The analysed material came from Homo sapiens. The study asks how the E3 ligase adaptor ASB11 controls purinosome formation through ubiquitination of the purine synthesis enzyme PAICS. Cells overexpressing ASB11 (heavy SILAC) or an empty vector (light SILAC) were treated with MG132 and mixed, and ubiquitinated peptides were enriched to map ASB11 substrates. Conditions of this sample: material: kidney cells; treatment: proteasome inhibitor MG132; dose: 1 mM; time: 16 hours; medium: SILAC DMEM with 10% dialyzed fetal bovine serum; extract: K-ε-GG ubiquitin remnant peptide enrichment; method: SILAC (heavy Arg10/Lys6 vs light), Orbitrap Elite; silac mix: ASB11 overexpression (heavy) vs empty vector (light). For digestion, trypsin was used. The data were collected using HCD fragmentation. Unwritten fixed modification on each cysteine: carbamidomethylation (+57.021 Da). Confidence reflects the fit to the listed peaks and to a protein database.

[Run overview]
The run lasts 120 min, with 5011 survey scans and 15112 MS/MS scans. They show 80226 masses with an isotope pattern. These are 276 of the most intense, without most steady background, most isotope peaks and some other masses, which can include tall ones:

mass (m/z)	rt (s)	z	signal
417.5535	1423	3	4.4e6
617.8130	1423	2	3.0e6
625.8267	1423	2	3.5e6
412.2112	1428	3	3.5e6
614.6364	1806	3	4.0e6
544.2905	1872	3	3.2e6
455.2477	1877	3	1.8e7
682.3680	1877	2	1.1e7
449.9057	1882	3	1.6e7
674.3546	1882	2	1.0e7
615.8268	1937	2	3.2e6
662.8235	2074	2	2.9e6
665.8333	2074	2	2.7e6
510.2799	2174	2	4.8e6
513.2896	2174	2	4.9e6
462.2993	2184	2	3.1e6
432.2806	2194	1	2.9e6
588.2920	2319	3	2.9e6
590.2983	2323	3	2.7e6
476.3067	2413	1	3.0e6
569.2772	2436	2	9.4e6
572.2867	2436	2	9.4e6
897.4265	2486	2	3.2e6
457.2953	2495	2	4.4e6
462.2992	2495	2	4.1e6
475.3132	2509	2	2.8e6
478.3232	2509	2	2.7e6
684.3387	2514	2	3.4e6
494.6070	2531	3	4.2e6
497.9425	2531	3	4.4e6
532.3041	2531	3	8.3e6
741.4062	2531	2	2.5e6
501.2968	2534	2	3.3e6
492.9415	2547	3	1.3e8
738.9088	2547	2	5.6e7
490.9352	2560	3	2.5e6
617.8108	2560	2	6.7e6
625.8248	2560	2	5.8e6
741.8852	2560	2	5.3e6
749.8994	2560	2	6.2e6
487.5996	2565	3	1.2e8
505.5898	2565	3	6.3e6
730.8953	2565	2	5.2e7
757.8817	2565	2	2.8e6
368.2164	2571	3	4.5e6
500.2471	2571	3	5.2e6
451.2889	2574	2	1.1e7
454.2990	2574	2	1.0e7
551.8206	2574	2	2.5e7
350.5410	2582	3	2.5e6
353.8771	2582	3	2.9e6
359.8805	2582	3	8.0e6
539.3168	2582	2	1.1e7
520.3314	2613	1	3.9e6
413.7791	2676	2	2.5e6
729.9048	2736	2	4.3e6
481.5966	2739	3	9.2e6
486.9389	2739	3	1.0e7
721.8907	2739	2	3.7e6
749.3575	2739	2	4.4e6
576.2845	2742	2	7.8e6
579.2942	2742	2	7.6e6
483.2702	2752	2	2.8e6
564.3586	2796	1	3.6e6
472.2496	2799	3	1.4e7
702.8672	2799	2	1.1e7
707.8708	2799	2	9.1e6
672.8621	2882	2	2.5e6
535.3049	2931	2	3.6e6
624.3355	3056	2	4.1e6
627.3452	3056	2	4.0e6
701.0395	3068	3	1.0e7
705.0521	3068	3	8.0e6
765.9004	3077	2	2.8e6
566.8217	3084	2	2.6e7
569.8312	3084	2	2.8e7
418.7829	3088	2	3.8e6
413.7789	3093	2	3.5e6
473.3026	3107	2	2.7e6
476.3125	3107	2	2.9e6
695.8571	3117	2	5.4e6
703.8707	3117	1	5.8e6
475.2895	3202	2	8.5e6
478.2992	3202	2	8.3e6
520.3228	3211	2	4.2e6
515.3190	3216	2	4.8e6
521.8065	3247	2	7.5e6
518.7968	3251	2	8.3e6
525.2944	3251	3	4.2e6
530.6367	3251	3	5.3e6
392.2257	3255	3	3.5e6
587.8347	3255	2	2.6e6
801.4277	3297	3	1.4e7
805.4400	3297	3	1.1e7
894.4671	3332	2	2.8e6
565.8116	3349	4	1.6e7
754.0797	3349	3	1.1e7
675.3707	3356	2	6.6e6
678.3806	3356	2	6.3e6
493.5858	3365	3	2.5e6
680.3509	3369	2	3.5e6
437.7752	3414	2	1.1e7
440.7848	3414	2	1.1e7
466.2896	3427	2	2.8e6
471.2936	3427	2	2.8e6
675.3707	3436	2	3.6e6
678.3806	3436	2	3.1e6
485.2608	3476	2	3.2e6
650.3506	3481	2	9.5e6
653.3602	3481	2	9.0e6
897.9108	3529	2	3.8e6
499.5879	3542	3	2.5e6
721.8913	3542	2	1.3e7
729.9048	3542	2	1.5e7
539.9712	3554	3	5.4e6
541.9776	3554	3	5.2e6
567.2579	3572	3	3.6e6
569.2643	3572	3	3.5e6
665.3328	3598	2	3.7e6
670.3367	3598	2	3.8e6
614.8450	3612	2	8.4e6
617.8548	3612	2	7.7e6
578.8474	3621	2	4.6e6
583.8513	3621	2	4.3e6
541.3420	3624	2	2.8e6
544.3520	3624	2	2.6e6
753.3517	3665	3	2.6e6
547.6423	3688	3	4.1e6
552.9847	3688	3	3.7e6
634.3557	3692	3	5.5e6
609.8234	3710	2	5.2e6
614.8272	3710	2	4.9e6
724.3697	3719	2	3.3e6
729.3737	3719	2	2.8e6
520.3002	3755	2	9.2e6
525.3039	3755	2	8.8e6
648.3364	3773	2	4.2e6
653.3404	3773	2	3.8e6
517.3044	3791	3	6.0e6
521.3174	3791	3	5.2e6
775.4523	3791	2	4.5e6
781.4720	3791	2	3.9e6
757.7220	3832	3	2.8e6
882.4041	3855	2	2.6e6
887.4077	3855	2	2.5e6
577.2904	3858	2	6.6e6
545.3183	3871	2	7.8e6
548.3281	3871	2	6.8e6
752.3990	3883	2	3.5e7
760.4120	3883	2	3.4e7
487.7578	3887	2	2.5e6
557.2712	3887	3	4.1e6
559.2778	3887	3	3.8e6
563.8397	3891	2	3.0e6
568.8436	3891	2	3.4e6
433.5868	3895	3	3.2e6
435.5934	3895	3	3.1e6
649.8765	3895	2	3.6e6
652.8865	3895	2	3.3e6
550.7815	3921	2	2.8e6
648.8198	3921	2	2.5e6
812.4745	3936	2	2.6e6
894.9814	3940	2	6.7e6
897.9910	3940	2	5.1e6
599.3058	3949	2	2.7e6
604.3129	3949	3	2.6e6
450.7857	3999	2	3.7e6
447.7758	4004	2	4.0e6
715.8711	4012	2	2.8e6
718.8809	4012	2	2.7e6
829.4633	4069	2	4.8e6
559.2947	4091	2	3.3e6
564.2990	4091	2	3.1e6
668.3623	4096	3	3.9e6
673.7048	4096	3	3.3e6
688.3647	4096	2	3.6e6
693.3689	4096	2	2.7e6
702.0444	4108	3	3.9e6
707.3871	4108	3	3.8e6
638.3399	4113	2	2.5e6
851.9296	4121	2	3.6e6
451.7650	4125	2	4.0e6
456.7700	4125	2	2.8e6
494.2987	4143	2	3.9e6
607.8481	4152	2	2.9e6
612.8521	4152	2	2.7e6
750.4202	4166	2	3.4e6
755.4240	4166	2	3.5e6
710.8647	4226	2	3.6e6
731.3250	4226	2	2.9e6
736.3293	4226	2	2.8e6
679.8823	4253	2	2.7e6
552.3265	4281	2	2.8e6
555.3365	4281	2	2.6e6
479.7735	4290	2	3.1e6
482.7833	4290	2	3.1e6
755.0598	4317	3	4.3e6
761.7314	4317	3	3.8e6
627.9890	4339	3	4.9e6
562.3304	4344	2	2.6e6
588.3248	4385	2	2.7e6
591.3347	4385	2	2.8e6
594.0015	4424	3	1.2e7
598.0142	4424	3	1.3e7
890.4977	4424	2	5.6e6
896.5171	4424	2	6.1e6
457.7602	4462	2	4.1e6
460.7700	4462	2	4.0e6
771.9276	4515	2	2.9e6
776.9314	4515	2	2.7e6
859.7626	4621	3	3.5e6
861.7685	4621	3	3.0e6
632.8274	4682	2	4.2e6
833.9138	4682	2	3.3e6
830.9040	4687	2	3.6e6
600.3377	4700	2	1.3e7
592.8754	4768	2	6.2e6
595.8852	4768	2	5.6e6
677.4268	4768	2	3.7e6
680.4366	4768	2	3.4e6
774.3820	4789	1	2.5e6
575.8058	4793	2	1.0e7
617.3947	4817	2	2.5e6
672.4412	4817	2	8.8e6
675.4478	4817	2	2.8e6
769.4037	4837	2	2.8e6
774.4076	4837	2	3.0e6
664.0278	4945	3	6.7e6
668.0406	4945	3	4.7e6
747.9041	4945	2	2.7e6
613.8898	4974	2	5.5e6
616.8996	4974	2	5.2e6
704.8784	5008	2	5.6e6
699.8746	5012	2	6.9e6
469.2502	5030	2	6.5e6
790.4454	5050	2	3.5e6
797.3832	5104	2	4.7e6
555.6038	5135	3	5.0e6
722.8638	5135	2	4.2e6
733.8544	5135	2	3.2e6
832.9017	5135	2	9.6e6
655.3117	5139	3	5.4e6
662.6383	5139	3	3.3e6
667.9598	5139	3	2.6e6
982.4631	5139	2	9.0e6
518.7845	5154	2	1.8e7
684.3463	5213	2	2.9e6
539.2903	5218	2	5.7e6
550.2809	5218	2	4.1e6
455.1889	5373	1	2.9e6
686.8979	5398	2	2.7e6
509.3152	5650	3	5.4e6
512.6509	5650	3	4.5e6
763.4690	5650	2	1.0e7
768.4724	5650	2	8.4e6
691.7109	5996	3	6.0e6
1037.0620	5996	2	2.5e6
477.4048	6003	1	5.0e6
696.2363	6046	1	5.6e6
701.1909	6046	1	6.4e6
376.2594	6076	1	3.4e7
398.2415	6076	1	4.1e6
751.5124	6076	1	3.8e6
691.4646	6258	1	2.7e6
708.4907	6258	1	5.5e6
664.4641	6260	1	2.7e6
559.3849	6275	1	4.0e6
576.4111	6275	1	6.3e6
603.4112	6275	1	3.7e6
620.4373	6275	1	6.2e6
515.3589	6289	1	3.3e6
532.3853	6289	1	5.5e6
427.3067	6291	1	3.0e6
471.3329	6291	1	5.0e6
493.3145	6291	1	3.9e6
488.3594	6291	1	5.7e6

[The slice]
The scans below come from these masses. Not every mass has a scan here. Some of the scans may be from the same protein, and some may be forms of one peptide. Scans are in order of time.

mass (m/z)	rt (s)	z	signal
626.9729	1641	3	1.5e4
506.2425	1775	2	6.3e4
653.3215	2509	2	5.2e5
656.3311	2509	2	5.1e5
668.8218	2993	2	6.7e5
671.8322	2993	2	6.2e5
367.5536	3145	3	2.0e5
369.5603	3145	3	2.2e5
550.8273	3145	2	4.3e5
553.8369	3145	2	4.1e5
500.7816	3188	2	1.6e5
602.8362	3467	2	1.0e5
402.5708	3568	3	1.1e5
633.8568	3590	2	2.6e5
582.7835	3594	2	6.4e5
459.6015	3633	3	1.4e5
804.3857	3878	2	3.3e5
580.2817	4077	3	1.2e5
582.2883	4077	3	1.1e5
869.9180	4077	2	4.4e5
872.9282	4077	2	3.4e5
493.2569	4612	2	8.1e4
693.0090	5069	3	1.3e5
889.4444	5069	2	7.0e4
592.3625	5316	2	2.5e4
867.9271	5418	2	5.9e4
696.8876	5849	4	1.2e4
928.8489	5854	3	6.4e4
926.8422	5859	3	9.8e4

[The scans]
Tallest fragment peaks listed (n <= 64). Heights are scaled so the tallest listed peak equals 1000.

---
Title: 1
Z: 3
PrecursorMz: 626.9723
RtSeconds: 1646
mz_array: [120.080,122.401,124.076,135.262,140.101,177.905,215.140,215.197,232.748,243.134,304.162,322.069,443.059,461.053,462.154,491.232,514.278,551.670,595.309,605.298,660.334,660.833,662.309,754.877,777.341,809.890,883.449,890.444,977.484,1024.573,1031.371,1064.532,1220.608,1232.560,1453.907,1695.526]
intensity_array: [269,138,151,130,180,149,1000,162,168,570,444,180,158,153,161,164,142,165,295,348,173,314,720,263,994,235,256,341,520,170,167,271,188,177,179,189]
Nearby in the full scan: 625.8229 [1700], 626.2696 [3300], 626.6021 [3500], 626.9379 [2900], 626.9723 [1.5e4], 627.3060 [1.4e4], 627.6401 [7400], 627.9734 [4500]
Proposed peptide: IEQTSTK[+114.0429]SLDGSVDER, probability 0.99
Annotation:
y2 304.162
y5 605.298
y6 662.309
y7 777.341
y8 890.444
y9 977.484
y11 2+ 660.833
y13 2+ 754.877
y15 2+ 883.449
b2 243.134
b6 660.334
y14-H2O 2+ 809.890
a2 215.140

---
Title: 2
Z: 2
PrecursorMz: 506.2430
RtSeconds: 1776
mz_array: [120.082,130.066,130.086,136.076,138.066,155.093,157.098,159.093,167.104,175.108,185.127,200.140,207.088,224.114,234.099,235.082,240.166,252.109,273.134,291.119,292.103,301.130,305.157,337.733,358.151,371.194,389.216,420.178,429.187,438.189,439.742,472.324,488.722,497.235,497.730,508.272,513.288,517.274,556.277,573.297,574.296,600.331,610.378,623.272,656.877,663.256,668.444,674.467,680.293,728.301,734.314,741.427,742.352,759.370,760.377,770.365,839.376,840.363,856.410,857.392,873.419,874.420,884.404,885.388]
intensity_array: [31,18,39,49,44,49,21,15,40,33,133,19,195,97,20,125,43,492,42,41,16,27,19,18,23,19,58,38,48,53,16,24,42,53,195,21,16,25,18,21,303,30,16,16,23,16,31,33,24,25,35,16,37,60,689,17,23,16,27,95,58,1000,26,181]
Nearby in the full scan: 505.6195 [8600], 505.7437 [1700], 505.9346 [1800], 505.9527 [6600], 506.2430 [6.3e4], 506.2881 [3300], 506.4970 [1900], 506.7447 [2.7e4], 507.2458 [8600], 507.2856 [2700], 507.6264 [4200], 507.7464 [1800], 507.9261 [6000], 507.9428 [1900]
Proposed peptide: HNWGQGFR[+10.0083], probability 0.99
Annotation:
y1 185.127
y3 389.216
y4 517.274
y5 574.296
y6 760.377
y7 874.420
b2 252.109
b3 438.189
b5 623.272
b6 680.293
y7-NH3 857.392
b2-H2O 234.099
b2-NH3 235.082
b3-H2O 420.178
b6-NH3 663.256
a2 224.114
precursor-H2O 2+ 497.235
precursor-NH3 2+ 497.730
int NW-CO 273.134
int NW 301.130
int NWG 358.151
int WGQG 429.187
immonium F 120.082
immonium W 159.093

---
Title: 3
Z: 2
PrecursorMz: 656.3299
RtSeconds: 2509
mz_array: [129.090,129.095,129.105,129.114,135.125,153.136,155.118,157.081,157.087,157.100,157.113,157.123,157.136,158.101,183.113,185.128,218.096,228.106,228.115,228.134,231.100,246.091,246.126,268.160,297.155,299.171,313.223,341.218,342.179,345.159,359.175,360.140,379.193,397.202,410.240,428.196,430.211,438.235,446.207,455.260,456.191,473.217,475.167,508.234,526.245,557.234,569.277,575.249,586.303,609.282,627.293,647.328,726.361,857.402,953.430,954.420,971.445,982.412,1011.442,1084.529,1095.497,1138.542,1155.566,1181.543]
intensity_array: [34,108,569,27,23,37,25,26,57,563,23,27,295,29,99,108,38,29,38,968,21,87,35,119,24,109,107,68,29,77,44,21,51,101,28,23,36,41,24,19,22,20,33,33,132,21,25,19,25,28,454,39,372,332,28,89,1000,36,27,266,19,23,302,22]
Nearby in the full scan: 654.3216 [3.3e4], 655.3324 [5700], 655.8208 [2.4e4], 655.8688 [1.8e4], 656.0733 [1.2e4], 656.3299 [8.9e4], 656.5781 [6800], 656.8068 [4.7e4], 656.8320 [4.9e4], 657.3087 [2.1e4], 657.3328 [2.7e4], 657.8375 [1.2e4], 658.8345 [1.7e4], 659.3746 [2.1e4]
Proposed peptide: GVAINMVTEEDK[+6.0201], probability 0.99
Annotation:
y1 153.136
y2 268.160
y3 397.202
y4 526.245
y5 627.293
y6 726.361
y7 857.402
y8 971.445
y9 1084.529
y10 1155.566
b2 157.100
b3 228.134
b4 341.218
b5 455.260
b6 586.303
y1-H2O 135.125
y3-H2O 379.193
y4-H2O 508.234
y5-H2O 609.282
y8-H2O 953.430
y8-NH3 954.420
y10-NH3 1138.542
b5-NH3 438.235
b6-NH3 569.277
a2 129.105
a4 313.223
precursor-H2O 2+ 647.328
int AI-CO 157.136
int AI 185.128
int NM-CO 218.096
int TE 231.100
int NM 246.091
int AIN 299.171
int NMV 345.159
int INM 359.175
int TEE 360.140
int AINM 430.211
int NMVT 446.207
int TEED 475.167

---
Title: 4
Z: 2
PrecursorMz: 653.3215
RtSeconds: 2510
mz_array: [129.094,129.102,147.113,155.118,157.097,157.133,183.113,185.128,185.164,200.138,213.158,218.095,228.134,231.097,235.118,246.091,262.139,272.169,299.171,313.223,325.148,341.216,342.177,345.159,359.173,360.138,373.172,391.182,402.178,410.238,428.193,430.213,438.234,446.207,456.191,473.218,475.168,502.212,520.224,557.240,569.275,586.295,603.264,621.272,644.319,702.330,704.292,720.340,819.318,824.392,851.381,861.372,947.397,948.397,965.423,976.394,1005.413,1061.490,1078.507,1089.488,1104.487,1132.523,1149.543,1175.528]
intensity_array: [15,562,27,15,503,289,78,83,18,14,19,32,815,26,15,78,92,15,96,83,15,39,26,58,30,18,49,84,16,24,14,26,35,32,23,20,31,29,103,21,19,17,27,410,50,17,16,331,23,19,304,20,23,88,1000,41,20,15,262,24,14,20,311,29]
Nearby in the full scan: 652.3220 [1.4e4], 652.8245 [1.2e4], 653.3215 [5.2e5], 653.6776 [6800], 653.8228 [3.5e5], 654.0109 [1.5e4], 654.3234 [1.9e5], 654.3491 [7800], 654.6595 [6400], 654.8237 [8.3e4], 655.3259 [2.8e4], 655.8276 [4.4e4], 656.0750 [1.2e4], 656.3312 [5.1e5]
Relative to scan 3, this peptide measures about 6.02 Da lighter. Shared peaks include that scan's b2, b3, b4 and b6. Shifted by that mass: that scan's y2 to 262.139, y3 to 391.182, y4 to 520.224, y5 to 621.272, y6 to 720.340.
Proposed peptide: GVAINMVTEEDK, probability 0.99
Annotation:
y1 147.113
y2 262.139
y3 391.182
y4 520.224
y5 621.272
y6 720.340
y7 851.381
y8 965.423
y9 1078.507
y10 1149.543
b2 157.097
b3 228.134
b4 341.216
b6 586.295
y3-H2O 373.172
y4-H2O 502.212
y5-H2O 603.264
y6-H2O 702.330
y8-NH3 948.397
y9-NH3 1061.490
y10-NH3 1132.523
b5-NH3 438.234
b6-NH3 569.275
a2 129.102
a3 200.138
a4 313.223
precursor-H2O 2+ 644.319
int AI-CO 157.133
int AI 185.128
int NM-CO 218.095
int TE 231.097
int NM 246.091
int AIN 299.171
int NMV 345.159
int INM 359.173
int TEE 360.138
int AINM 430.213
int NMVT 446.207
int TEED 475.168

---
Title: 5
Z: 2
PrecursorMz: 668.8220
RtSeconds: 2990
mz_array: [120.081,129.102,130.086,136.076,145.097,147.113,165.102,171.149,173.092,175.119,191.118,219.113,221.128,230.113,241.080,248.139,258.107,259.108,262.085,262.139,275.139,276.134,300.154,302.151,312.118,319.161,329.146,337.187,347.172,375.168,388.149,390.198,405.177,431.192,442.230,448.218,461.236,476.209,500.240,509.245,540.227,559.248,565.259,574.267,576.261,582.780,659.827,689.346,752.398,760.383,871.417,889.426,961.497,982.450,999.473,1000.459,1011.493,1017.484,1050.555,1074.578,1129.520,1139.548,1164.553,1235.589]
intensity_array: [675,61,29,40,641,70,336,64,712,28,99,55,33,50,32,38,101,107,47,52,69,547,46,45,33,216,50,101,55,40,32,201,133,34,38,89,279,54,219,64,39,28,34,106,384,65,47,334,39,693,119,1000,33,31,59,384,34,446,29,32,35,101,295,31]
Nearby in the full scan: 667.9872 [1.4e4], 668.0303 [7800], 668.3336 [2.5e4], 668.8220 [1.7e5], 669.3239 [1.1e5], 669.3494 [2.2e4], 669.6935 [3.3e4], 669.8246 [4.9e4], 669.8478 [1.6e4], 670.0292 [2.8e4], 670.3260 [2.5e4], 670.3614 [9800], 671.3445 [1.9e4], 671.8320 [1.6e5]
Proposed peptide: TAFQEALDAAGDK, probability 0.99
Annotation:
y1 147.113
y2 262.139
y3 319.161
y4 390.198
y5 461.236
y6 576.261
y7 689.346
y8 760.383
y9 889.426
y10 1017.484
y10 2+ 509.245
y11 1164.553
y11 2+ 582.780
y12 1235.589
b2 173.092
b4 448.218
y1-H2O 129.102
y1-NH3 130.086
y9-H2O 871.417
y10-H2O 999.473
y10-H2O 2+ 500.240
y11-NH3 2+ 574.267
b3-H2O 302.151
b4-NH3 431.192
b5-H2O 559.248
a2 145.097
int AF-CO 191.118
int AF 219.113
int QE-CO 230.113
int FQ-CO 248.139
int QE 258.107
int FQ 276.134
int ALD 300.154
int QEA 329.146
int AFQ 347.172
int FQE 405.177
int QEAL 442.230
int AFQE 476.209
immonium F 120.081

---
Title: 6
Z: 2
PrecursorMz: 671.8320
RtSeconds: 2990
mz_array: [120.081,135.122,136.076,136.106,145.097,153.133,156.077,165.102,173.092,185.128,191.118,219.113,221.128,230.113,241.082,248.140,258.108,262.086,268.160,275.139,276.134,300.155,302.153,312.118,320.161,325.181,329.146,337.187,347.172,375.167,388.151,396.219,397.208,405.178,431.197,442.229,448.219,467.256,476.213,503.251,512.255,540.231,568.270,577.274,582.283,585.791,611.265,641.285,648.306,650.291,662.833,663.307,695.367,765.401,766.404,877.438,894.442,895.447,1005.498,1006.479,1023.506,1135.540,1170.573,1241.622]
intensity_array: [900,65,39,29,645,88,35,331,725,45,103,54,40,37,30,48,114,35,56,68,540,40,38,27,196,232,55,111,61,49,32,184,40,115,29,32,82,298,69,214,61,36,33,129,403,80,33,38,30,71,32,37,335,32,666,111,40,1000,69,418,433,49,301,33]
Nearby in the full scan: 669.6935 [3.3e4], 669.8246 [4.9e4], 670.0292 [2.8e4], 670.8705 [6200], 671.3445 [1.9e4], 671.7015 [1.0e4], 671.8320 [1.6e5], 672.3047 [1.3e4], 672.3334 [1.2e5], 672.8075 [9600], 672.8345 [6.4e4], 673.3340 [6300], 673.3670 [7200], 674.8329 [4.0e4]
Against scan 5, this peptide measures about 6.02 Da heavier. The peaks in common include that scan's b2 and b4. Shifted by that mass: scan 5's y1 to 153.133, y2 to 268.160, y3 to 325.181, y4 to 396.219, y5 to 467.256.
Proposed peptide: TAFQEALDAAGDK[+6.0201], probability 0.99
Annotation:
y1 153.133
y2 268.160
y3 325.181
y4 396.219
y5 467.256
y6 582.283
y7 695.367
y8 766.404
y9 895.447
y10 1023.506
y10 2+ 512.255
y11 1170.573
y11 2+ 585.791
y12 1241.622
b2 173.092
b3 320.161
b4 448.219
y1-H2O 135.122
y1-NH3 136.106
y9-H2O 877.438
y10-H2O 1005.498
y10-NH3 1006.479
y10-H2O 2+ 503.251
b3-H2O 302.153
b4-NH3 431.197
a2 145.097
precursor-H2O 2+ 662.833
int AL 185.128
int AF-CO 191.118
int AF 219.113
int QE-CO 230.113
int FQ-CO 248.140
int QE 258.108
int FQ 276.134
int ALD 300.155
int QEA 329.146
int AFQ 347.172
int FQE 405.178
int QEAL 442.229
int AFQE 476.213
immonium F 120.081

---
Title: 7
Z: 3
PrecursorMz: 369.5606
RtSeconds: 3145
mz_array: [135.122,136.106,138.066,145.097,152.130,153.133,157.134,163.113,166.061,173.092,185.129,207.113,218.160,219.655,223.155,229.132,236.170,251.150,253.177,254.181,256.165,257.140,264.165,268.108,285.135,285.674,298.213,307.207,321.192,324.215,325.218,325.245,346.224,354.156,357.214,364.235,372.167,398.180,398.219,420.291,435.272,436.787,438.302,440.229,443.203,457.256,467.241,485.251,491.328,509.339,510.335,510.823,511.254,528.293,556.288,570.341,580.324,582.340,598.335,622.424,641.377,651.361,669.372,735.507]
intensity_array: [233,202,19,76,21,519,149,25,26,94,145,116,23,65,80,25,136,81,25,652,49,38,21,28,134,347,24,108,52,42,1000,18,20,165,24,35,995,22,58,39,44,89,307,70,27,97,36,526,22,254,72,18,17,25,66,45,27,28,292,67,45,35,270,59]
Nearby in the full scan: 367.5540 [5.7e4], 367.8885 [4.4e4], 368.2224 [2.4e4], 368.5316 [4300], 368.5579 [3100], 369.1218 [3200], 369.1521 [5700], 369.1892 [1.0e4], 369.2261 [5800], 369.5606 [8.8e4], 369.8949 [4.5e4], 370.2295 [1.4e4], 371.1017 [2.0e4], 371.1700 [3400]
Proposed peptide: SFHILAIATK[+6.0201], probability 0.99
Annotation:
y1 153.133
y2 254.181
y3 325.218
y3 2+ 163.113
y4 438.302
y4 2+ 219.655
y5 509.339
y6 622.424
y7 735.507
y8 2+ 436.787
b3 372.167
b4 485.251
b5 598.335
b6 669.372
y1-H2O 135.122
y1-NH3 136.106
y2-H2O 236.170
y3-H2O 307.207
y4-H2O 420.291
y5-H2O 491.328
b3-H2O 354.156
b4-H2O 467.241
b5-H2O 580.324
b6-H2O 651.361
a2 207.113
a4 457.256
a5 570.341
a6 641.377
int AT-CO 145.097
int LA-CO 157.134
int AT 173.092
int LA 185.129
int HI-CO 223.155
int HI 251.150
int AIA 256.165
int FH-CO 257.140
int FH 285.135
int ILA 298.213
int AIAT 357.214
int HIL 364.235
int FHI 398.219
int HILA 435.272
y5 isotope 510.335

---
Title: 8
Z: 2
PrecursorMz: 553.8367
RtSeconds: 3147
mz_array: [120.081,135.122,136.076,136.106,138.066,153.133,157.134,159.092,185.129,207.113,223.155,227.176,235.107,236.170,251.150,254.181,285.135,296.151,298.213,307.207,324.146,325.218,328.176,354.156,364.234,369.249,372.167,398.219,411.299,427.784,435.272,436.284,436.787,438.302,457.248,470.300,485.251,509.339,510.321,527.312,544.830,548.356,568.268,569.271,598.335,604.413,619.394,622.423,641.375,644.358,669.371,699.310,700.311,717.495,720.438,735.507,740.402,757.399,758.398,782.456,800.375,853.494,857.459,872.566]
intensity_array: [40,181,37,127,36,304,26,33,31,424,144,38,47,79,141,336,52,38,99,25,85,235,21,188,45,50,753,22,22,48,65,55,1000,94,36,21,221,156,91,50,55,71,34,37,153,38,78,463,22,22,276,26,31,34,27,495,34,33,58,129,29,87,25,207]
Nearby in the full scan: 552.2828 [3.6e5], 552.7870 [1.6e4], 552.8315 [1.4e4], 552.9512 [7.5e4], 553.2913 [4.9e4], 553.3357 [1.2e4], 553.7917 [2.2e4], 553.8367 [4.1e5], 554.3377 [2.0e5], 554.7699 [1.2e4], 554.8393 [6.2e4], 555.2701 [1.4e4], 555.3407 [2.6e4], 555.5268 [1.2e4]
The same neutral mass as scan 7, in a different charge state and at about the same time. Recurring here: scan 7's y1, y2, y3, y4, y5, y6, y7 and y8 2+.
Proposed peptide: SFHILAIATK[+6.0201], probability 0.99
Annotation:
y1 153.133
y2 254.181
y3 325.218
y4 438.302
y5 509.339
y6 622.423
y7 735.507
y8 872.566
y8 2+ 436.787
y9 2+ 510.321
b2 235.107
b3 372.167
b4 485.251
b5 598.335
b6 669.371
b7 782.456
b8 853.494
y1-H2O 135.122
y1-NH3 136.106
y2-H2O 236.170
y3-H2O 307.207
y6-H2O 604.413
y7-H2O 717.495
y8-H2O 2+ 427.784
b3-H2O 354.156
a2 207.113
a6 641.375
precursor-H2O 2+ 544.830
int LA-CO 157.134
int LA 185.129
int HI-CO 223.155
int IL 227.176
int HI 251.150
int FH 285.135
int ILA 298.213
int HIL 364.234
int LAIA 369.249
int FHI 398.219
int ILAI 411.299
int HILA 435.272
immonium F 120.081

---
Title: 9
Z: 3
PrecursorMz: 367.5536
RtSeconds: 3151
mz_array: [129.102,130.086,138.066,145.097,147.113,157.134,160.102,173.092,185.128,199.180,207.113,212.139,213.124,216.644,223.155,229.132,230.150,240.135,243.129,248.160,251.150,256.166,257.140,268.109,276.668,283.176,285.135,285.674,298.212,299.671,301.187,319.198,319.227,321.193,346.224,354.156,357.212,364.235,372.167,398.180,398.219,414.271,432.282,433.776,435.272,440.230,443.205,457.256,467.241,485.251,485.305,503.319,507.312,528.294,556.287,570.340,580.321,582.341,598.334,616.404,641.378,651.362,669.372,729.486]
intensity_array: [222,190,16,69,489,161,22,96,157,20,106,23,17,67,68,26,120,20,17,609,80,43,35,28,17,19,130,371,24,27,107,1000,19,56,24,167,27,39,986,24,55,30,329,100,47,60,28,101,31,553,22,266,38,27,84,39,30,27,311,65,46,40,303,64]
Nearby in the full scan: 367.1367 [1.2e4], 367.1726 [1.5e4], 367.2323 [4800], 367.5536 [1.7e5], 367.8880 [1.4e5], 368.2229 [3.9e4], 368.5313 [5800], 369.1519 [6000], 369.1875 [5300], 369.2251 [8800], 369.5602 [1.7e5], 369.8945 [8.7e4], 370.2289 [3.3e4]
Against scan 8, the neutral mass is about 6.02 Da lighter. The peaks in common include that scan's b3, b4, b5 and b6. Moved by the same mass: that scan's y1 to 147.113, y2 to 248.160, y3 to 319.198, y4 to 432.282, y5 to 503.319.
Proposed peptide: SFHILAIATK, probability 0.99
Annotation:
y1 147.113
y2 248.160
y3 319.198
y3 2+ 160.102
y4 432.282
y4 2+ 216.644
y5 503.319
y6 616.404
y7 729.486
y8 2+ 433.776
y9 2+ 507.312
b3 372.167
b4 485.251
b4 2+ 243.129
b5 598.334
b5 2+ 299.671
b6 669.372
y1-H2O 129.102
y1-NH3 130.086
y2-H2O 230.150
y3-H2O 301.187
y4-H2O 414.271
y5-H2O 485.305
b3-H2O 354.156
b4-H2O 467.241
b5-H2O 580.321
b6-H2O 651.362
a2 207.113
a4 457.256
a5 570.340
a6 641.378
int AT-CO 145.097
int LA-CO 157.134
int AT 173.092
int LA 185.128
int HI-CO 223.155
int HI 251.150
int AIA 256.166
int FH-CO 257.140
int FH 285.135
int ILA 298.212
int AIAT 357.212
int HIL 364.235
int FHI 398.219
int HILA 435.272

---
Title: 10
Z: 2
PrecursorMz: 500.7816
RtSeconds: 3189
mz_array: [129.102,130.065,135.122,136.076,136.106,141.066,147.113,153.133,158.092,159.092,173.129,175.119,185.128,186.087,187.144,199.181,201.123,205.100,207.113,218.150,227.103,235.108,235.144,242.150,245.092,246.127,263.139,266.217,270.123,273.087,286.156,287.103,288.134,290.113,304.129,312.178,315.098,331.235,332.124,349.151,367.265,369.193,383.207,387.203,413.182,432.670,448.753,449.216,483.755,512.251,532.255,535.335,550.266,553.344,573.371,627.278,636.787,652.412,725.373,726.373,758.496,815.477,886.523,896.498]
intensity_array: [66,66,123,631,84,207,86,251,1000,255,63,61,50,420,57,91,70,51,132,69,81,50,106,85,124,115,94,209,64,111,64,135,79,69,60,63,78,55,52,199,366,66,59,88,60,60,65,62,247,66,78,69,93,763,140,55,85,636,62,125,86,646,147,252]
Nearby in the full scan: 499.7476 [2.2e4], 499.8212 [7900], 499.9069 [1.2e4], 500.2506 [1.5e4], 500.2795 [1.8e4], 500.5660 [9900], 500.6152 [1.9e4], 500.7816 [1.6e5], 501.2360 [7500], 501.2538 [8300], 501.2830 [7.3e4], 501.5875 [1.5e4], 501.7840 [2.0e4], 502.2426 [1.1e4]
Proposed peptide: NAYVWTLK[+6.0201], probability 0.99
Annotation:
y1 153.133
y2 266.217
y3 367.265
y4 553.344
y5 652.412
y6 815.477
b2 186.087
b3 349.151
y1-H2O 135.122
y1-NH3 136.106
y4-H2O 535.335
b3-NH3 332.124
a2 158.092
int AY-CO 207.113
int AY 235.108
int YV-CO 235.144
int YV 263.139
int WT-H2O 270.123
int VW 286.156
int WT 288.134
int VWT-H2O 369.193
int VWT 387.203
int YVW 449.216
int YVWT 550.266
immonium Y 136.076
immonium W 159.092

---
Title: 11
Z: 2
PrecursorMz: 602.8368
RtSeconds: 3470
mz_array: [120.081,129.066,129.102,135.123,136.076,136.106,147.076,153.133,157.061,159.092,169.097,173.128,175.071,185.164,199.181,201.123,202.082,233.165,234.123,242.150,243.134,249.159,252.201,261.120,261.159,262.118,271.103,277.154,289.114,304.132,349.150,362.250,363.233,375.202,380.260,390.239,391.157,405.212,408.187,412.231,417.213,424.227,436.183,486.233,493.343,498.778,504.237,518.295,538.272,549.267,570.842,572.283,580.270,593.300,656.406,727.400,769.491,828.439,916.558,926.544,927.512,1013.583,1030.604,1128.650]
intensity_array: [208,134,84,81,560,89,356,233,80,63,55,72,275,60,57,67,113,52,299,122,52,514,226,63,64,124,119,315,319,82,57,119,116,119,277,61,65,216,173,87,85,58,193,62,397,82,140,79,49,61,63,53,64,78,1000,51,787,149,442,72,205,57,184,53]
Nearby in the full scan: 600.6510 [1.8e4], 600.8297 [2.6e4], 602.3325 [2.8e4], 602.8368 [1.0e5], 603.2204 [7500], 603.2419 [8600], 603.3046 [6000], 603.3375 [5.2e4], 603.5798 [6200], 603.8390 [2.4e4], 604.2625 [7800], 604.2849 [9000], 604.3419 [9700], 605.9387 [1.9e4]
Proposed peptide: SSNFLYLQVK[+6.0201], probability 0.99
Annotation:
y1 153.133
y2 252.201
y3 380.260
y4 493.343
y5 656.406
y6 769.491
y7 916.558
y8 1030.604
b2 175.071
b3 289.114
b4 436.183
b5 549.267
y1-H2O 135.123
y1-NH3 136.106
y3-H2O 362.250
y3-NH3 363.233
y8-NH3 1013.583
b2-H2O 157.061
b3-H2O 271.103
a2 147.076
a3 261.120
a4 408.187
int SN 202.082
int FL-CO 233.165
int NF-CO 234.123
int LQ 242.150
int LY-CO 249.159
int FL 261.159
int NF 262.118
int LY 277.154
int SNF 349.150
int NFL 375.202
int LYL 390.239
int YLQ 405.212
int FLY 424.227
int LYLQ 518.295
int NFLY 538.272
immonium F 120.081
immonium Y 136.076

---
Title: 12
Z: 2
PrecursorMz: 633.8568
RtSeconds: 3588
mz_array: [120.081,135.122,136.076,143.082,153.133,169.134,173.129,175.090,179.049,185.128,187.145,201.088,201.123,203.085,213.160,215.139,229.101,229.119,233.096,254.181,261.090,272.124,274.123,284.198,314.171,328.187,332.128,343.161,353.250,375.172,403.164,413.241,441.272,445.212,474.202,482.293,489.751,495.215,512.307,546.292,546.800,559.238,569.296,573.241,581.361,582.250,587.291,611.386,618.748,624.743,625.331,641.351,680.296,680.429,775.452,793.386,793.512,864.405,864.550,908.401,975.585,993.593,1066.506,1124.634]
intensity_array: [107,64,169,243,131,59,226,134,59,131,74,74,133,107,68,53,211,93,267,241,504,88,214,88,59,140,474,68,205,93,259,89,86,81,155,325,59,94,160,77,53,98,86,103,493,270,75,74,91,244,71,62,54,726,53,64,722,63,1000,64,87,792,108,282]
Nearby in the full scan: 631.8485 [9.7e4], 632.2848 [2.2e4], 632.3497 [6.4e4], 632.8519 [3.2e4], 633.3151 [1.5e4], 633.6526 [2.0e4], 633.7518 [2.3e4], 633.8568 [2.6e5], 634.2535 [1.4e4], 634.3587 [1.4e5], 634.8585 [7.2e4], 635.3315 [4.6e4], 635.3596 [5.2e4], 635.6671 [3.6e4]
Proposed peptide: AAMEALVVEVTK[+6.0201], probability 0.99
Annotation:
y1 153.133
y2 254.181
y3 353.250
y4 482.293
y5 581.361
y6 680.429
y7 793.512
y8 864.550
y9 993.593
y10 1124.634
b2 143.082
b3 274.123
b4 403.164
b5 474.202
b6 587.291
y1-H2O 135.122
y9-H2O 975.585
a4 375.172
int VT-CO 173.129
int AM-CO 175.090
int AL 185.128
int EA 201.088
int VT 201.123
int AM 203.085
int LV 213.160
int VE 229.119
int ME-CO 233.096
int ME 261.090
int ALV 284.198
int EAL 314.171
int VVE 328.187
int AME 332.128
int EALV 413.241
int LVVE 441.272
int MEAL 445.212

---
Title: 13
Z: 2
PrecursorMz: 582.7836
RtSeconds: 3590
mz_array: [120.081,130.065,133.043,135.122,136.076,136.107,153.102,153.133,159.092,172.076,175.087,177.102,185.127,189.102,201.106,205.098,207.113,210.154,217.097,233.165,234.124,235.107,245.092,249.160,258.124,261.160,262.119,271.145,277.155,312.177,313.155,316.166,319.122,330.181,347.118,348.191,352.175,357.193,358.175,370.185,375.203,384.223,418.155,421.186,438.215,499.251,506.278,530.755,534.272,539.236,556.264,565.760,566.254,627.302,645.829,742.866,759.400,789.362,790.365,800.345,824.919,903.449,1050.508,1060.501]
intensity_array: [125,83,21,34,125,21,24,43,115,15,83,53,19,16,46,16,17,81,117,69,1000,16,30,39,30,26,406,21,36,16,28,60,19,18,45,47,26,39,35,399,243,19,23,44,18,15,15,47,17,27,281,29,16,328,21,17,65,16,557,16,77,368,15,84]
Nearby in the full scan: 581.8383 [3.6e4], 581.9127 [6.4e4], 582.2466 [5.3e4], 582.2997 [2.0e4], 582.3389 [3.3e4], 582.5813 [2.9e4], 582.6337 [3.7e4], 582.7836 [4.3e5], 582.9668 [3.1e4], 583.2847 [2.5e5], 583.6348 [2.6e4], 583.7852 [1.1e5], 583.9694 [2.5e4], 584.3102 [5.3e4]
Proposed peptide: NFLYAWCGK[+6.0201], probability 0.99
Annotation:
y1 153.133
y2 210.154
y3 370.185
y4 556.264
y5 627.302
y6 790.365
y7 903.449
y8 1050.508
b2 262.119
b3 375.203
y1-H2O 135.122
y1-NH3 136.107
y3-H2O 352.175
y4-NH3 539.236
b2-NH3 245.092
b3-H2O 357.193
b3-NH3 358.175
a2 234.124
int YA-CO 207.113
int FL-CO 233.165
int YA 235.107
int LY-CO 249.160
int AW 258.124
int FL 261.160
int LY 277.155
int WC-CO 319.122
int WC 347.118
int LYA 348.191
int AWC 418.155
int YAW 421.186
int LYAW 534.272
immonium F 120.081
immonium C(cam) 133.043
immonium Y 136.076
immonium W 159.092

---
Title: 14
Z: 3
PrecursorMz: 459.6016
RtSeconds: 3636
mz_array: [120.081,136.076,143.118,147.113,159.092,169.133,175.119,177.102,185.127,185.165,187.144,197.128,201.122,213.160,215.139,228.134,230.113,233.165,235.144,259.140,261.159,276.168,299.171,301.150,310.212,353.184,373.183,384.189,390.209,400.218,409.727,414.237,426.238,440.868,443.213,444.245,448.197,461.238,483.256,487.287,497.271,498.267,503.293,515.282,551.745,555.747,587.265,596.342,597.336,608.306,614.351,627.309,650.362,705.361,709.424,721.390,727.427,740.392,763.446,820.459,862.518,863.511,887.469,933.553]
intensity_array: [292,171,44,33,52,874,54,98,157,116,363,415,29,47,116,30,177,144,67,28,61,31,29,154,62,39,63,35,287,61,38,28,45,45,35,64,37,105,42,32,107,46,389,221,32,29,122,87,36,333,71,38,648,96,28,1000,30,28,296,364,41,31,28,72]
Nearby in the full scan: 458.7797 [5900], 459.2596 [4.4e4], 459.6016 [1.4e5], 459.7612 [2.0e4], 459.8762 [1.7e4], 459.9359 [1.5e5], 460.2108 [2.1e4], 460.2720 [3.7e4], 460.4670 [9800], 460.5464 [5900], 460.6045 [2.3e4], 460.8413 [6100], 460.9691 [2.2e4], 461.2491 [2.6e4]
Proposed peptide: TITQAVIFINTR, probability 0.75; alternatively TITQAVIFLNTR, probability 0.25
These differ only by I and L, which have the same mass.
Annotation (top candidate):
y1 175.119
y2 276.168
y3 390.209
y4 503.293
y5 650.362
y6 763.446
y7 862.518
y8 933.553
b2 215.139
b4 444.245
b5 515.282
b6 614.351
y2-NH3 259.140
y3-NH3 373.183
b2-H2O 197.128
b4-H2O 426.238
b5-H2O 497.271
b6-H2O 596.342
b7-H2O 709.424
a2 187.144
a5 487.287
int VI-CO 185.165
int VI 213.160
int IN 228.134
int TQ 230.113
int IF-CO 233.165
int IF 261.159
int QAV 299.171
int TQA 301.150
int TQAV 400.218
int ITQA 414.237
immonium F 120.081
b5-H2O isotope 498.267
b6-H2O isotope 597.336
y7 isotope 863.511

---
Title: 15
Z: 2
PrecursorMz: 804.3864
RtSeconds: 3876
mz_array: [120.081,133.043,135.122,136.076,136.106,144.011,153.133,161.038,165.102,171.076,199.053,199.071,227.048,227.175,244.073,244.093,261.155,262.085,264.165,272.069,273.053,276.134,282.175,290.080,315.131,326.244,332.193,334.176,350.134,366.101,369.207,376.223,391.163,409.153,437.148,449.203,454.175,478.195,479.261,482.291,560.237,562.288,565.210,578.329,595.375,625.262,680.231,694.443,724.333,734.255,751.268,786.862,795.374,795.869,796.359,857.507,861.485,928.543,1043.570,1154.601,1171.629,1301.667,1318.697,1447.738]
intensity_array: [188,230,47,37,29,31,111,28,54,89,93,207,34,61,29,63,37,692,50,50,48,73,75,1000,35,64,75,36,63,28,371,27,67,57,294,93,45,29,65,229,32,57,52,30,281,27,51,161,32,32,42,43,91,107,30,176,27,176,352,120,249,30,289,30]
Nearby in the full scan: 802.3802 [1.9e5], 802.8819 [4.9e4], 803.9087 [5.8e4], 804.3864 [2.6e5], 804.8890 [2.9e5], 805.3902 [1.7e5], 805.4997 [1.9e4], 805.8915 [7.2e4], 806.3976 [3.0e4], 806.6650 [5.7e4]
Proposed peptide: CEFQDAYVLLSEK[+6.0201], probability 0.99
Annotation:
y1 153.133
y2 282.175
y3 369.207
y4 482.291
y5 595.375
y6 694.443
y7 857.507
y8 928.543
y9 1043.570
y10 1171.629
y11 1318.697
y12 1447.738
b2 290.080
b3 437.148
b4 565.210
b5 680.231
b6 751.268
y1-H2O 135.122
y1-NH3 136.106
y2-H2O 264.165
y10-NH3 1154.601
y11-NH3 1301.667
b2-H2O 272.069
a1 133.043
a2 262.085
a3 409.153
precursor-NH3 2+ 795.869
int LL 227.175
int QD 244.093
int FQ 276.134
int QDA 315.131
int VLL 326.244
int AYV 334.176
int DAY 350.134
int YVL 376.223
int FQD 391.163
int DAYV 449.203
int QDAY 478.195
immonium F 120.081
immonium Y 136.076
precursor-NH3 2+ isotope 796.359

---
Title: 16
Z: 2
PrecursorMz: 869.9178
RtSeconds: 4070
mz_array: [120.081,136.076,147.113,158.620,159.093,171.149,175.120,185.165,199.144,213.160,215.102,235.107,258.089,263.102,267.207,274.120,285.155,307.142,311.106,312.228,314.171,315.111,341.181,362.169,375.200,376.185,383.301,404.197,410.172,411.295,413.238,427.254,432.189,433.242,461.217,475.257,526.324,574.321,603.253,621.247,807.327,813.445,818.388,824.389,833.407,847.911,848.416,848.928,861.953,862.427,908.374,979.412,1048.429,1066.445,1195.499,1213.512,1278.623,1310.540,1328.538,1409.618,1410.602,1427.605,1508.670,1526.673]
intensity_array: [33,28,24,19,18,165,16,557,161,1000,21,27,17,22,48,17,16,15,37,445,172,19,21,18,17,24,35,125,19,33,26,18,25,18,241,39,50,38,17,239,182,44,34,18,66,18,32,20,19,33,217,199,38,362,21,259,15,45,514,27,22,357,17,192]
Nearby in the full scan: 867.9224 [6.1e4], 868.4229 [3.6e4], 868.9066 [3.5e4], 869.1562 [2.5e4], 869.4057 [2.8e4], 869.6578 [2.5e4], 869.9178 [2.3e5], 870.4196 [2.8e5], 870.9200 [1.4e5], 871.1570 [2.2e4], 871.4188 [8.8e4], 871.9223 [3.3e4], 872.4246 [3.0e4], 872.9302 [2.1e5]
Proposed peptide: LVVVDFSATWCGPCK, probability 0.99
Annotation:
y1 147.113
y2 307.142
y3 404.197
y4 461.217
y5 621.247
y6 807.327
y7 908.374
y8 979.412
y9 1066.445
y10 1213.512
y11 1328.538
y12 1427.605
y13 1526.673
b2 213.160
b3 312.228
b4 411.295
b5 526.324
b11 1278.623
y9-H2O 1048.429
y10-H2O 1195.499
y11-H2O 1310.540
y13-H2O 1508.670
b8-H2O 813.445
a2 185.165
a4 383.301
int VV-CO 171.149
int VV 199.144
int VD 215.102
int FS 235.107
int PC 258.089
int DF 263.102
int VVD 314.171
int CGP 315.111
int VDF 362.169
int VVVD 413.238
immonium F 120.081
immonium W 159.093

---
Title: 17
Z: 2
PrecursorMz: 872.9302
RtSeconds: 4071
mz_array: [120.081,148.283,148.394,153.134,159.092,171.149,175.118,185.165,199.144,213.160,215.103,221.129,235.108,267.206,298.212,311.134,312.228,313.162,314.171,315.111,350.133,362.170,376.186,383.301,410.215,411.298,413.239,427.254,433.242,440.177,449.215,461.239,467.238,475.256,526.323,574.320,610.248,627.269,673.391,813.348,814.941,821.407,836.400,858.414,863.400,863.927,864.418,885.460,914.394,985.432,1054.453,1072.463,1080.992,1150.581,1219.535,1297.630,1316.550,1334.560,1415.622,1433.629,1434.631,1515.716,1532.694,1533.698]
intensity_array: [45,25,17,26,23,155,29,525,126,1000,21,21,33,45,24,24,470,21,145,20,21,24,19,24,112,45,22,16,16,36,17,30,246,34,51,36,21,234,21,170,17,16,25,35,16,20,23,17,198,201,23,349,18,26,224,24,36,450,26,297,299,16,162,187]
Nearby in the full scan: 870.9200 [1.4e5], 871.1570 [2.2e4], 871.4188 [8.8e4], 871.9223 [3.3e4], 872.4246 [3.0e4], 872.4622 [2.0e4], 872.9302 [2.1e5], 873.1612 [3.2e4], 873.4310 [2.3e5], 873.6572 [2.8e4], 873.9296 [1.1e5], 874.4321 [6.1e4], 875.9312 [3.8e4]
Against scan 16, this peptide measures about 6.02 Da heavier. The peaks in common include scan 16's b2, b3, b4 and b5. Shifted by that mass: that scan's y1 to 153.134, y2 to 313.162, y3 to 410.215, y4 to 467.238, y5 to 627.269.
Proposed peptide: LVVVDFSATWCGPCK[+6.0201], probability 0.99
Annotation:
y1 153.134
y2 313.162
y3 410.215
y4 467.238
y5 627.269
y6 813.348
y7 914.394
y8 985.432
y9 1072.463
y10 1219.535
y11 1334.560
y12 1433.629
y13 1532.694
b2 213.160
b3 312.228
b4 411.298
b5 526.323
b6 673.391
y9-H2O 1054.453
y11-H2O 1316.550
y12-H2O 1415.622
a2 185.165
a4 383.301
precursor-H2O 2+ 863.927
precursor-NH3 2+ 864.418
int VV-CO 171.149
int VV 199.144
int VD 215.103
int FS 235.108
int VVV 298.212
int VVD 314.171
int CGP 315.111
int DFS 350.133
int VDF 362.170
int VVVD 413.239
int VVDF 461.239
immonium F 120.081
immonium W 159.092
y12 isotope 1434.631
y13 isotope 1533.698

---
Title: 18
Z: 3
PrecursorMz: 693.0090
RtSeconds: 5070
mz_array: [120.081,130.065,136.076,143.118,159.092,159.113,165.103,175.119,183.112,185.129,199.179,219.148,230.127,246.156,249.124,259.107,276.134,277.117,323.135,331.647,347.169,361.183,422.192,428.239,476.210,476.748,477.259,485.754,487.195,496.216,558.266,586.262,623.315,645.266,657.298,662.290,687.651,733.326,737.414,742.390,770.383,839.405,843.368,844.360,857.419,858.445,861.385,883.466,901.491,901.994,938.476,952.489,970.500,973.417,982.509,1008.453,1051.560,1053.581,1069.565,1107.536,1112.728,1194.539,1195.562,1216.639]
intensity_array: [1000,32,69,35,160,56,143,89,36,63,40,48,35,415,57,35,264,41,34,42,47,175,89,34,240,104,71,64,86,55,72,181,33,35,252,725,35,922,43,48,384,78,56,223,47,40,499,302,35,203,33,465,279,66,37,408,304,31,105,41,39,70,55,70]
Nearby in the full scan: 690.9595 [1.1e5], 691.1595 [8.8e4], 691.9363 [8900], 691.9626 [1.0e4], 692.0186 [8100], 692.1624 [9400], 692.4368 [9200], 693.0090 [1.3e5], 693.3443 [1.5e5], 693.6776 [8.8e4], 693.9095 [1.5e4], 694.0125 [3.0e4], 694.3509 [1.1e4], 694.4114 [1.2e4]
Proposed peptide: FSDHVALLSVFQAWDDAR, probability 0.99
Annotation:
y1 175.119
y2 246.156
y3 361.183
y4 476.210
y5 662.290
y5 2+ 331.647
y6 733.326
y7 861.385
y8 1008.453
b4 487.195
b5 586.262
b6 657.298
b7 770.383
b8 883.466
b9 970.500
b9 2+ 485.754
b10 1069.565
b11 1216.639
y5-NH3 645.266
y5-NH3 2+ 323.135
y7-H2O 843.368
y7-NH3 844.360
y7-H2O 2+ 422.192
y8-NH3 2+ 496.216
b9-H2O 952.489
b9-H2O 2+ 476.748
b10-H2O 1051.560
a5 558.266
a7 742.390
int AL 185.129
int FQ 276.134
int FQA 347.169
immonium F 120.081
immonium W 159.092

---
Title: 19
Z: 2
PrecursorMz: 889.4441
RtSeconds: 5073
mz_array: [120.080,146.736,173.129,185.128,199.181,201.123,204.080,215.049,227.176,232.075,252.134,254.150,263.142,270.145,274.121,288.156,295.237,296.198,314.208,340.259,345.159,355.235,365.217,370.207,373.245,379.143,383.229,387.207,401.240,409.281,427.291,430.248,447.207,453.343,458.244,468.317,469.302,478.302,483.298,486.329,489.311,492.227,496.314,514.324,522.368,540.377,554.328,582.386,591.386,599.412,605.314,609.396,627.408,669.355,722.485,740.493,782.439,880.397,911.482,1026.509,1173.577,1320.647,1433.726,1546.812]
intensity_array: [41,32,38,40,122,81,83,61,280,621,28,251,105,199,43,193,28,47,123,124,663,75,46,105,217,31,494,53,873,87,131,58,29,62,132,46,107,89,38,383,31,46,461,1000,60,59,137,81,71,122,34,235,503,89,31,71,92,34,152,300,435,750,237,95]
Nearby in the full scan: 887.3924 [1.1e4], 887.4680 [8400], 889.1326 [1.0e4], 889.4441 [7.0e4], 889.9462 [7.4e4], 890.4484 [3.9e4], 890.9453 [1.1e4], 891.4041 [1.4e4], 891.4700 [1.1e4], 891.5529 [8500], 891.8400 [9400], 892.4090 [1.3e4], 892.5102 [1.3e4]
Proposed peptide: ACLIFFDEIDAIGGAR[+10.0083], probability 0.99
Annotation:
y1 185.128
y4 370.207
y6 554.328
y7 669.355
y8 782.439
y9 911.482
y10 1026.509
y11 1173.577
y12 1320.647
y13 1433.726
y14 1546.812
b2 232.075
b3 345.159
b4 458.244
b5 605.314
a2 204.080
a4 430.248
int CLI 387.207
immonium F 120.080

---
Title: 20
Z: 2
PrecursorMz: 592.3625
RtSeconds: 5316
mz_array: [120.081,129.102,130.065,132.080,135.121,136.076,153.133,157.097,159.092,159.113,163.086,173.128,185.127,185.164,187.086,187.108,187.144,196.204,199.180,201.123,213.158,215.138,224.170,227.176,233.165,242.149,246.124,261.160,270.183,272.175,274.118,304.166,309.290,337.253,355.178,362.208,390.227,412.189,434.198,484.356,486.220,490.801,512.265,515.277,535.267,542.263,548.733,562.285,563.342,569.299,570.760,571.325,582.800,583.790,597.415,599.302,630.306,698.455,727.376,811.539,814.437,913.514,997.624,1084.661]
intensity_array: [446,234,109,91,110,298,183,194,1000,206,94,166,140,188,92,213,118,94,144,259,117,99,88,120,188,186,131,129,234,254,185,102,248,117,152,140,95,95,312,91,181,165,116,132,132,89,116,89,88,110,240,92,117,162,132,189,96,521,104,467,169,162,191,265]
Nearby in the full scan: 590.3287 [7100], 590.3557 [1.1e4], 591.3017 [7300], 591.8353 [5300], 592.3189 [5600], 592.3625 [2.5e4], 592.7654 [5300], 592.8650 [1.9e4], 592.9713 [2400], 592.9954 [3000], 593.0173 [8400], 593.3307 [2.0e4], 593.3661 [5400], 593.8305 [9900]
Proposed peptide: VSWITFLLAK[+6.0201], probability 0.99
Annotation:
y1 153.133
y2 224.170
y3 337.253
y5 597.415
y6 698.455
y7 811.539
y8 997.624
y9 1084.661
b2 187.108
y1-H2O 135.121
y8-NH3 2+ 490.801
b3-H2O 355.178
b5-H2O 569.299
a2 159.113
int ITF 362.208
immonium F 120.081
immonium W 159.092

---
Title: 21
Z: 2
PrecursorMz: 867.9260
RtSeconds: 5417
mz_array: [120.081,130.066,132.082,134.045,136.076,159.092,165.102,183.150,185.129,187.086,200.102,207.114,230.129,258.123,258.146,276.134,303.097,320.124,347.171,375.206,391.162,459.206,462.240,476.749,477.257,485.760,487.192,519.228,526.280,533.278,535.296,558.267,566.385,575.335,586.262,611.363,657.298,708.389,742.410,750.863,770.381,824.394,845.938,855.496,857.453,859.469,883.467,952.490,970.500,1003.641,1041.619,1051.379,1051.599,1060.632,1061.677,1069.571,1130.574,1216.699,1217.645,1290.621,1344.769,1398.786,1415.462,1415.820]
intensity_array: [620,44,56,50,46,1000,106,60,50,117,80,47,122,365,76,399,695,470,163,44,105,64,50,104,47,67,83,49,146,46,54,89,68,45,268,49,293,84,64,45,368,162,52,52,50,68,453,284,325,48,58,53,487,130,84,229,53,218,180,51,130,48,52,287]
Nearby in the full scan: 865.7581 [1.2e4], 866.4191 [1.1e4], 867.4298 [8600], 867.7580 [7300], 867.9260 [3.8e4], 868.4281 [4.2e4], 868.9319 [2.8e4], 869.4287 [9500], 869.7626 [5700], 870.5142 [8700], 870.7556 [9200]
Relative to scan 18, the neutral mass is about 342.17 Da lighter. The peaks in common include that scan's b4, b5, b6, b7, b8, b9, b9 2+ and b10. Shifted by that mass: that scan's y4 to 134.045 (y1 here), y5 to 320.124 (y2 here), y6 to 391.162 (y3 here), y7 to 519.228 (y4 here).
Proposed peptide: FSDHVALLSVFQAWD, probability 0.99
Annotation:
y1 134.045
y2 320.124
y3 391.162
y4 519.228
b4 487.192
b5 586.262
b6 657.298
b7 770.381
b8 883.467
b9 970.500
b9 2+ 485.760
b10 1069.571
b10 2+ 535.296
b9-H2O 952.490
b9-H2O 2+ 476.749
b10-H2O 2+ 526.280
a2 207.114
a4 459.206
a5 558.267
int AL 185.129
int QA 200.102
int AW-CO 230.129
int AW 258.123
int FQ 276.134
int FQA 347.171
int VFQ 375.206
int SVFQ 462.240
immonium F 120.081
immonium W 159.092
b9-H2O 2+ isotope 477.257

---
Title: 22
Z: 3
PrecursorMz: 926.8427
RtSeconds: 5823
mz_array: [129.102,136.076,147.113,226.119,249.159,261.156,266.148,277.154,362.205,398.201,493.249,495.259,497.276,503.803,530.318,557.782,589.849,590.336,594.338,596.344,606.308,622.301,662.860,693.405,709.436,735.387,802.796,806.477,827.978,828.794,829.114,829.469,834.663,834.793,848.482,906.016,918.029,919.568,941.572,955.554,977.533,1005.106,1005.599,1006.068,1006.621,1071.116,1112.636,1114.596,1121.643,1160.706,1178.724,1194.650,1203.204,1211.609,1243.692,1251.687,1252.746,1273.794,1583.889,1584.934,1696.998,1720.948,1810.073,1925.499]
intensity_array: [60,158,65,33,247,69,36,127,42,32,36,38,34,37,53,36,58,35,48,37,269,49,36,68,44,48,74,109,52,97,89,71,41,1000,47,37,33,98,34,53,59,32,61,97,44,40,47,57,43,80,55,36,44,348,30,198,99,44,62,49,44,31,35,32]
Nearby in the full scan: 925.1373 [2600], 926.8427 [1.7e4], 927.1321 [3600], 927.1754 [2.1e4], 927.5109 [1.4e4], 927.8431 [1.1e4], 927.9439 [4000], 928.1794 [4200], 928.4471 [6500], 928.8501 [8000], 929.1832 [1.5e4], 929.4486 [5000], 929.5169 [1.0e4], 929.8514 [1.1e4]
Proposed peptide: YLPPATQVVLISATLPHEILEMTNK, probability 0.99
Annotation:
y1 147.113
y2 261.156
y3 362.205
y4 493.249
y5 622.301
y6 735.387
y7 848.482
y8 977.533
y9 1114.596
y9 2+ 557.782
y10 1211.609
y10 2+ 606.308
y11 2+ 662.860
y22 2+ 1203.204
y23 2+ 1251.687
y23 3+ 834.793
b2 277.154
y1-H2O 129.102
y22-NH3 2+ 1194.650
b11-NH3 1178.724
a2 249.159
int PPA 266.148
int PATQ 398.201
int PPATQ 495.259
int PATQV 497.276
int PHEIL 590.336
int PATQVV 596.344
immonium Y 136.076

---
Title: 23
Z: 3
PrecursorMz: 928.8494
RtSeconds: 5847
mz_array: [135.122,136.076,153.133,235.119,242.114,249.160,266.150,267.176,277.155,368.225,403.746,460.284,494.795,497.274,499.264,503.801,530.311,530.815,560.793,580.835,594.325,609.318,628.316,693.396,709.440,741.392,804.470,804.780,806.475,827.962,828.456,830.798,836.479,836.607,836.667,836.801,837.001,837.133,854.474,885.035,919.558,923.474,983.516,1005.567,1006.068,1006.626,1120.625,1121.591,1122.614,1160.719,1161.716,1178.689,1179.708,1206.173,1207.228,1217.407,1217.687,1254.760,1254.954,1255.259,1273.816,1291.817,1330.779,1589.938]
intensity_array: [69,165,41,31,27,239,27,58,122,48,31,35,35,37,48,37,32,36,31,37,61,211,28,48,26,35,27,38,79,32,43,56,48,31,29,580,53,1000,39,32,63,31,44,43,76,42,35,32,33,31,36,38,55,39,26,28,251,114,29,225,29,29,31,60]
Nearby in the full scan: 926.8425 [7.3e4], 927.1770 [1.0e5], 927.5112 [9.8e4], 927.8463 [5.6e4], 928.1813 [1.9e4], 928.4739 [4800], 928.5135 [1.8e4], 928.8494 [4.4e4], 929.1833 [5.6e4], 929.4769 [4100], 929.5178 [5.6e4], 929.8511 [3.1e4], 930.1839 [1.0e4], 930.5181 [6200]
Against scan 22, the neutral mass is about 6.02 Da heavier. The peaks in common include scan 22's b2. Shifted by that mass: that scan's y1 to 153.133, y2 to 267.176, y3 to 368.225, y4 to 499.264, y6 to 741.392.
Proposed peptide: YLPPATQVVLISATLPHEILEMTNK[+6.0201], probability 0.99
Annotation:
y1 153.133
y2 267.176
y3 368.225
y4 499.264
y6 741.392
y7 854.474
y8 983.516
y9 2+ 560.793
y10 2+ 609.318
y22 2+ 1206.173
y23 3+ 836.801
b2 277.155
y1-H2O 135.122
b11-NH3 1178.689
a2 249.160
int PPA 266.150
int PATQV 497.274
int PPATQV 594.325
immonium Y 136.076
y23 3+ isotope 837.133
b11-NH3 isotope 1179.708

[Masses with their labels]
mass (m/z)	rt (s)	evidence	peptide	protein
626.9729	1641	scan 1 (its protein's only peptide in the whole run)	IEQTSTK[+114.0429]SLDGSVDER	SPATC1L (rests on one peptide)
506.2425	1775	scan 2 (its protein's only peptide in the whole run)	HNWGQGFR[+10.0083]	DERL1 (rests on one peptide)
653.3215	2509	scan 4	GVAINMVTEEDK	EIF4A1
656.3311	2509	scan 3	GVAINMVTEEDK[+6.0201]	EIF4A1
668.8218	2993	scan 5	TAFQEALDAAGDK	TXN
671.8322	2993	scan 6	TAFQEALDAAGDK[+6.0201]	TXN
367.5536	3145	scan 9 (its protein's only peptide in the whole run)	SFHILAIATK	SEH1L (rests on one peptide)
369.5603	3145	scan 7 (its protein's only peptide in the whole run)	SFHILAIATK[+6.0201]	SEH1L (rests on one peptide)
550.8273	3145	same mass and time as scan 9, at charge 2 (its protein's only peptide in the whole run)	SFHILAIATK	SEH1L (rests on one peptide)
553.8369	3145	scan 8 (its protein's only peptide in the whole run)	SFHILAIATK[+6.0201]	SEH1L (rests on one peptide)
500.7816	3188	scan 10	NAYVWTLK[+6.0201]	ARPC1B
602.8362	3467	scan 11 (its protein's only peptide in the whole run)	SSNFLYLQVK[+6.0201]	HTATIP2 (rests on one peptide)
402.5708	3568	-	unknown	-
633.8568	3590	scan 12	AAMEALVVEVTK[+6.0201]	DHX9
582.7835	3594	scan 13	NFLYAWCGK[+6.0201]	DHX9
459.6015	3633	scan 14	TITQAVIFINTR (I or L uncertain)	EIF4A1 (or a close relative)
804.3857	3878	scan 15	CEFQDAYVLLSEK[+6.0201]	HSPD1
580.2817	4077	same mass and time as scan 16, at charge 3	LVVVDFSATWCGPCK	TXN
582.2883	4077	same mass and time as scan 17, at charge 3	LVVVDFSATWCGPCK[+6.0201]	TXN
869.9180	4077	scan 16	LVVVDFSATWCGPCK	TXN
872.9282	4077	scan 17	LVVVDFSATWCGPCK[+6.0201]	TXN
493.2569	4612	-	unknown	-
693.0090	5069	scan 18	FSDHVALLSVFQAWDDAR	DHX9
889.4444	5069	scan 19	ACLIFFDEIDAIGGAR[+10.0083]	PSMC2
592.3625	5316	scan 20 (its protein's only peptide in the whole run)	VSWITFLLAK[+6.0201]	RB1 (rests on one peptide)
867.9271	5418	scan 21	FSDHVALLSVFQAWD	DHX9
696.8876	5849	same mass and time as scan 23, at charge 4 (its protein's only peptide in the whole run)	YLPPATQVVLISATLPHEILEMTNK[+6.0201]	EIF4A3 (rests on one peptide)
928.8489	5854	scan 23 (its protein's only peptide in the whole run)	YLPPATQVVLISATLPHEILEMTNK[+6.0201]	EIF4A3 (rests on one peptide)
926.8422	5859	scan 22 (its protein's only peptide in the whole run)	YLPPATQVVLISATLPHEILEMTNK	EIF4A3 (rests on one peptide)

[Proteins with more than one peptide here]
- Scans 3, 4 and 14: 2 peptides of Eukaryotic initiation factor 4A-I (EIF4A1, P60842). These scans cover residues 271-282 and 370-381 of its 406 residues. 1 of the peptides could also come from a close relative.
- Scans 5, 6, 16 and 17: 2 peptides of Thioredoxin (TXN, P10599). These scans cover residues 9-36 of its 105 residues.
- Scans 12, 13, 18 and 21: 4 peptides of ATP-dependent RNA helicase A (DHX9, Q08211). These scans cover residues 6-14, 912-929 and 1105-1116 of its 1270 residues.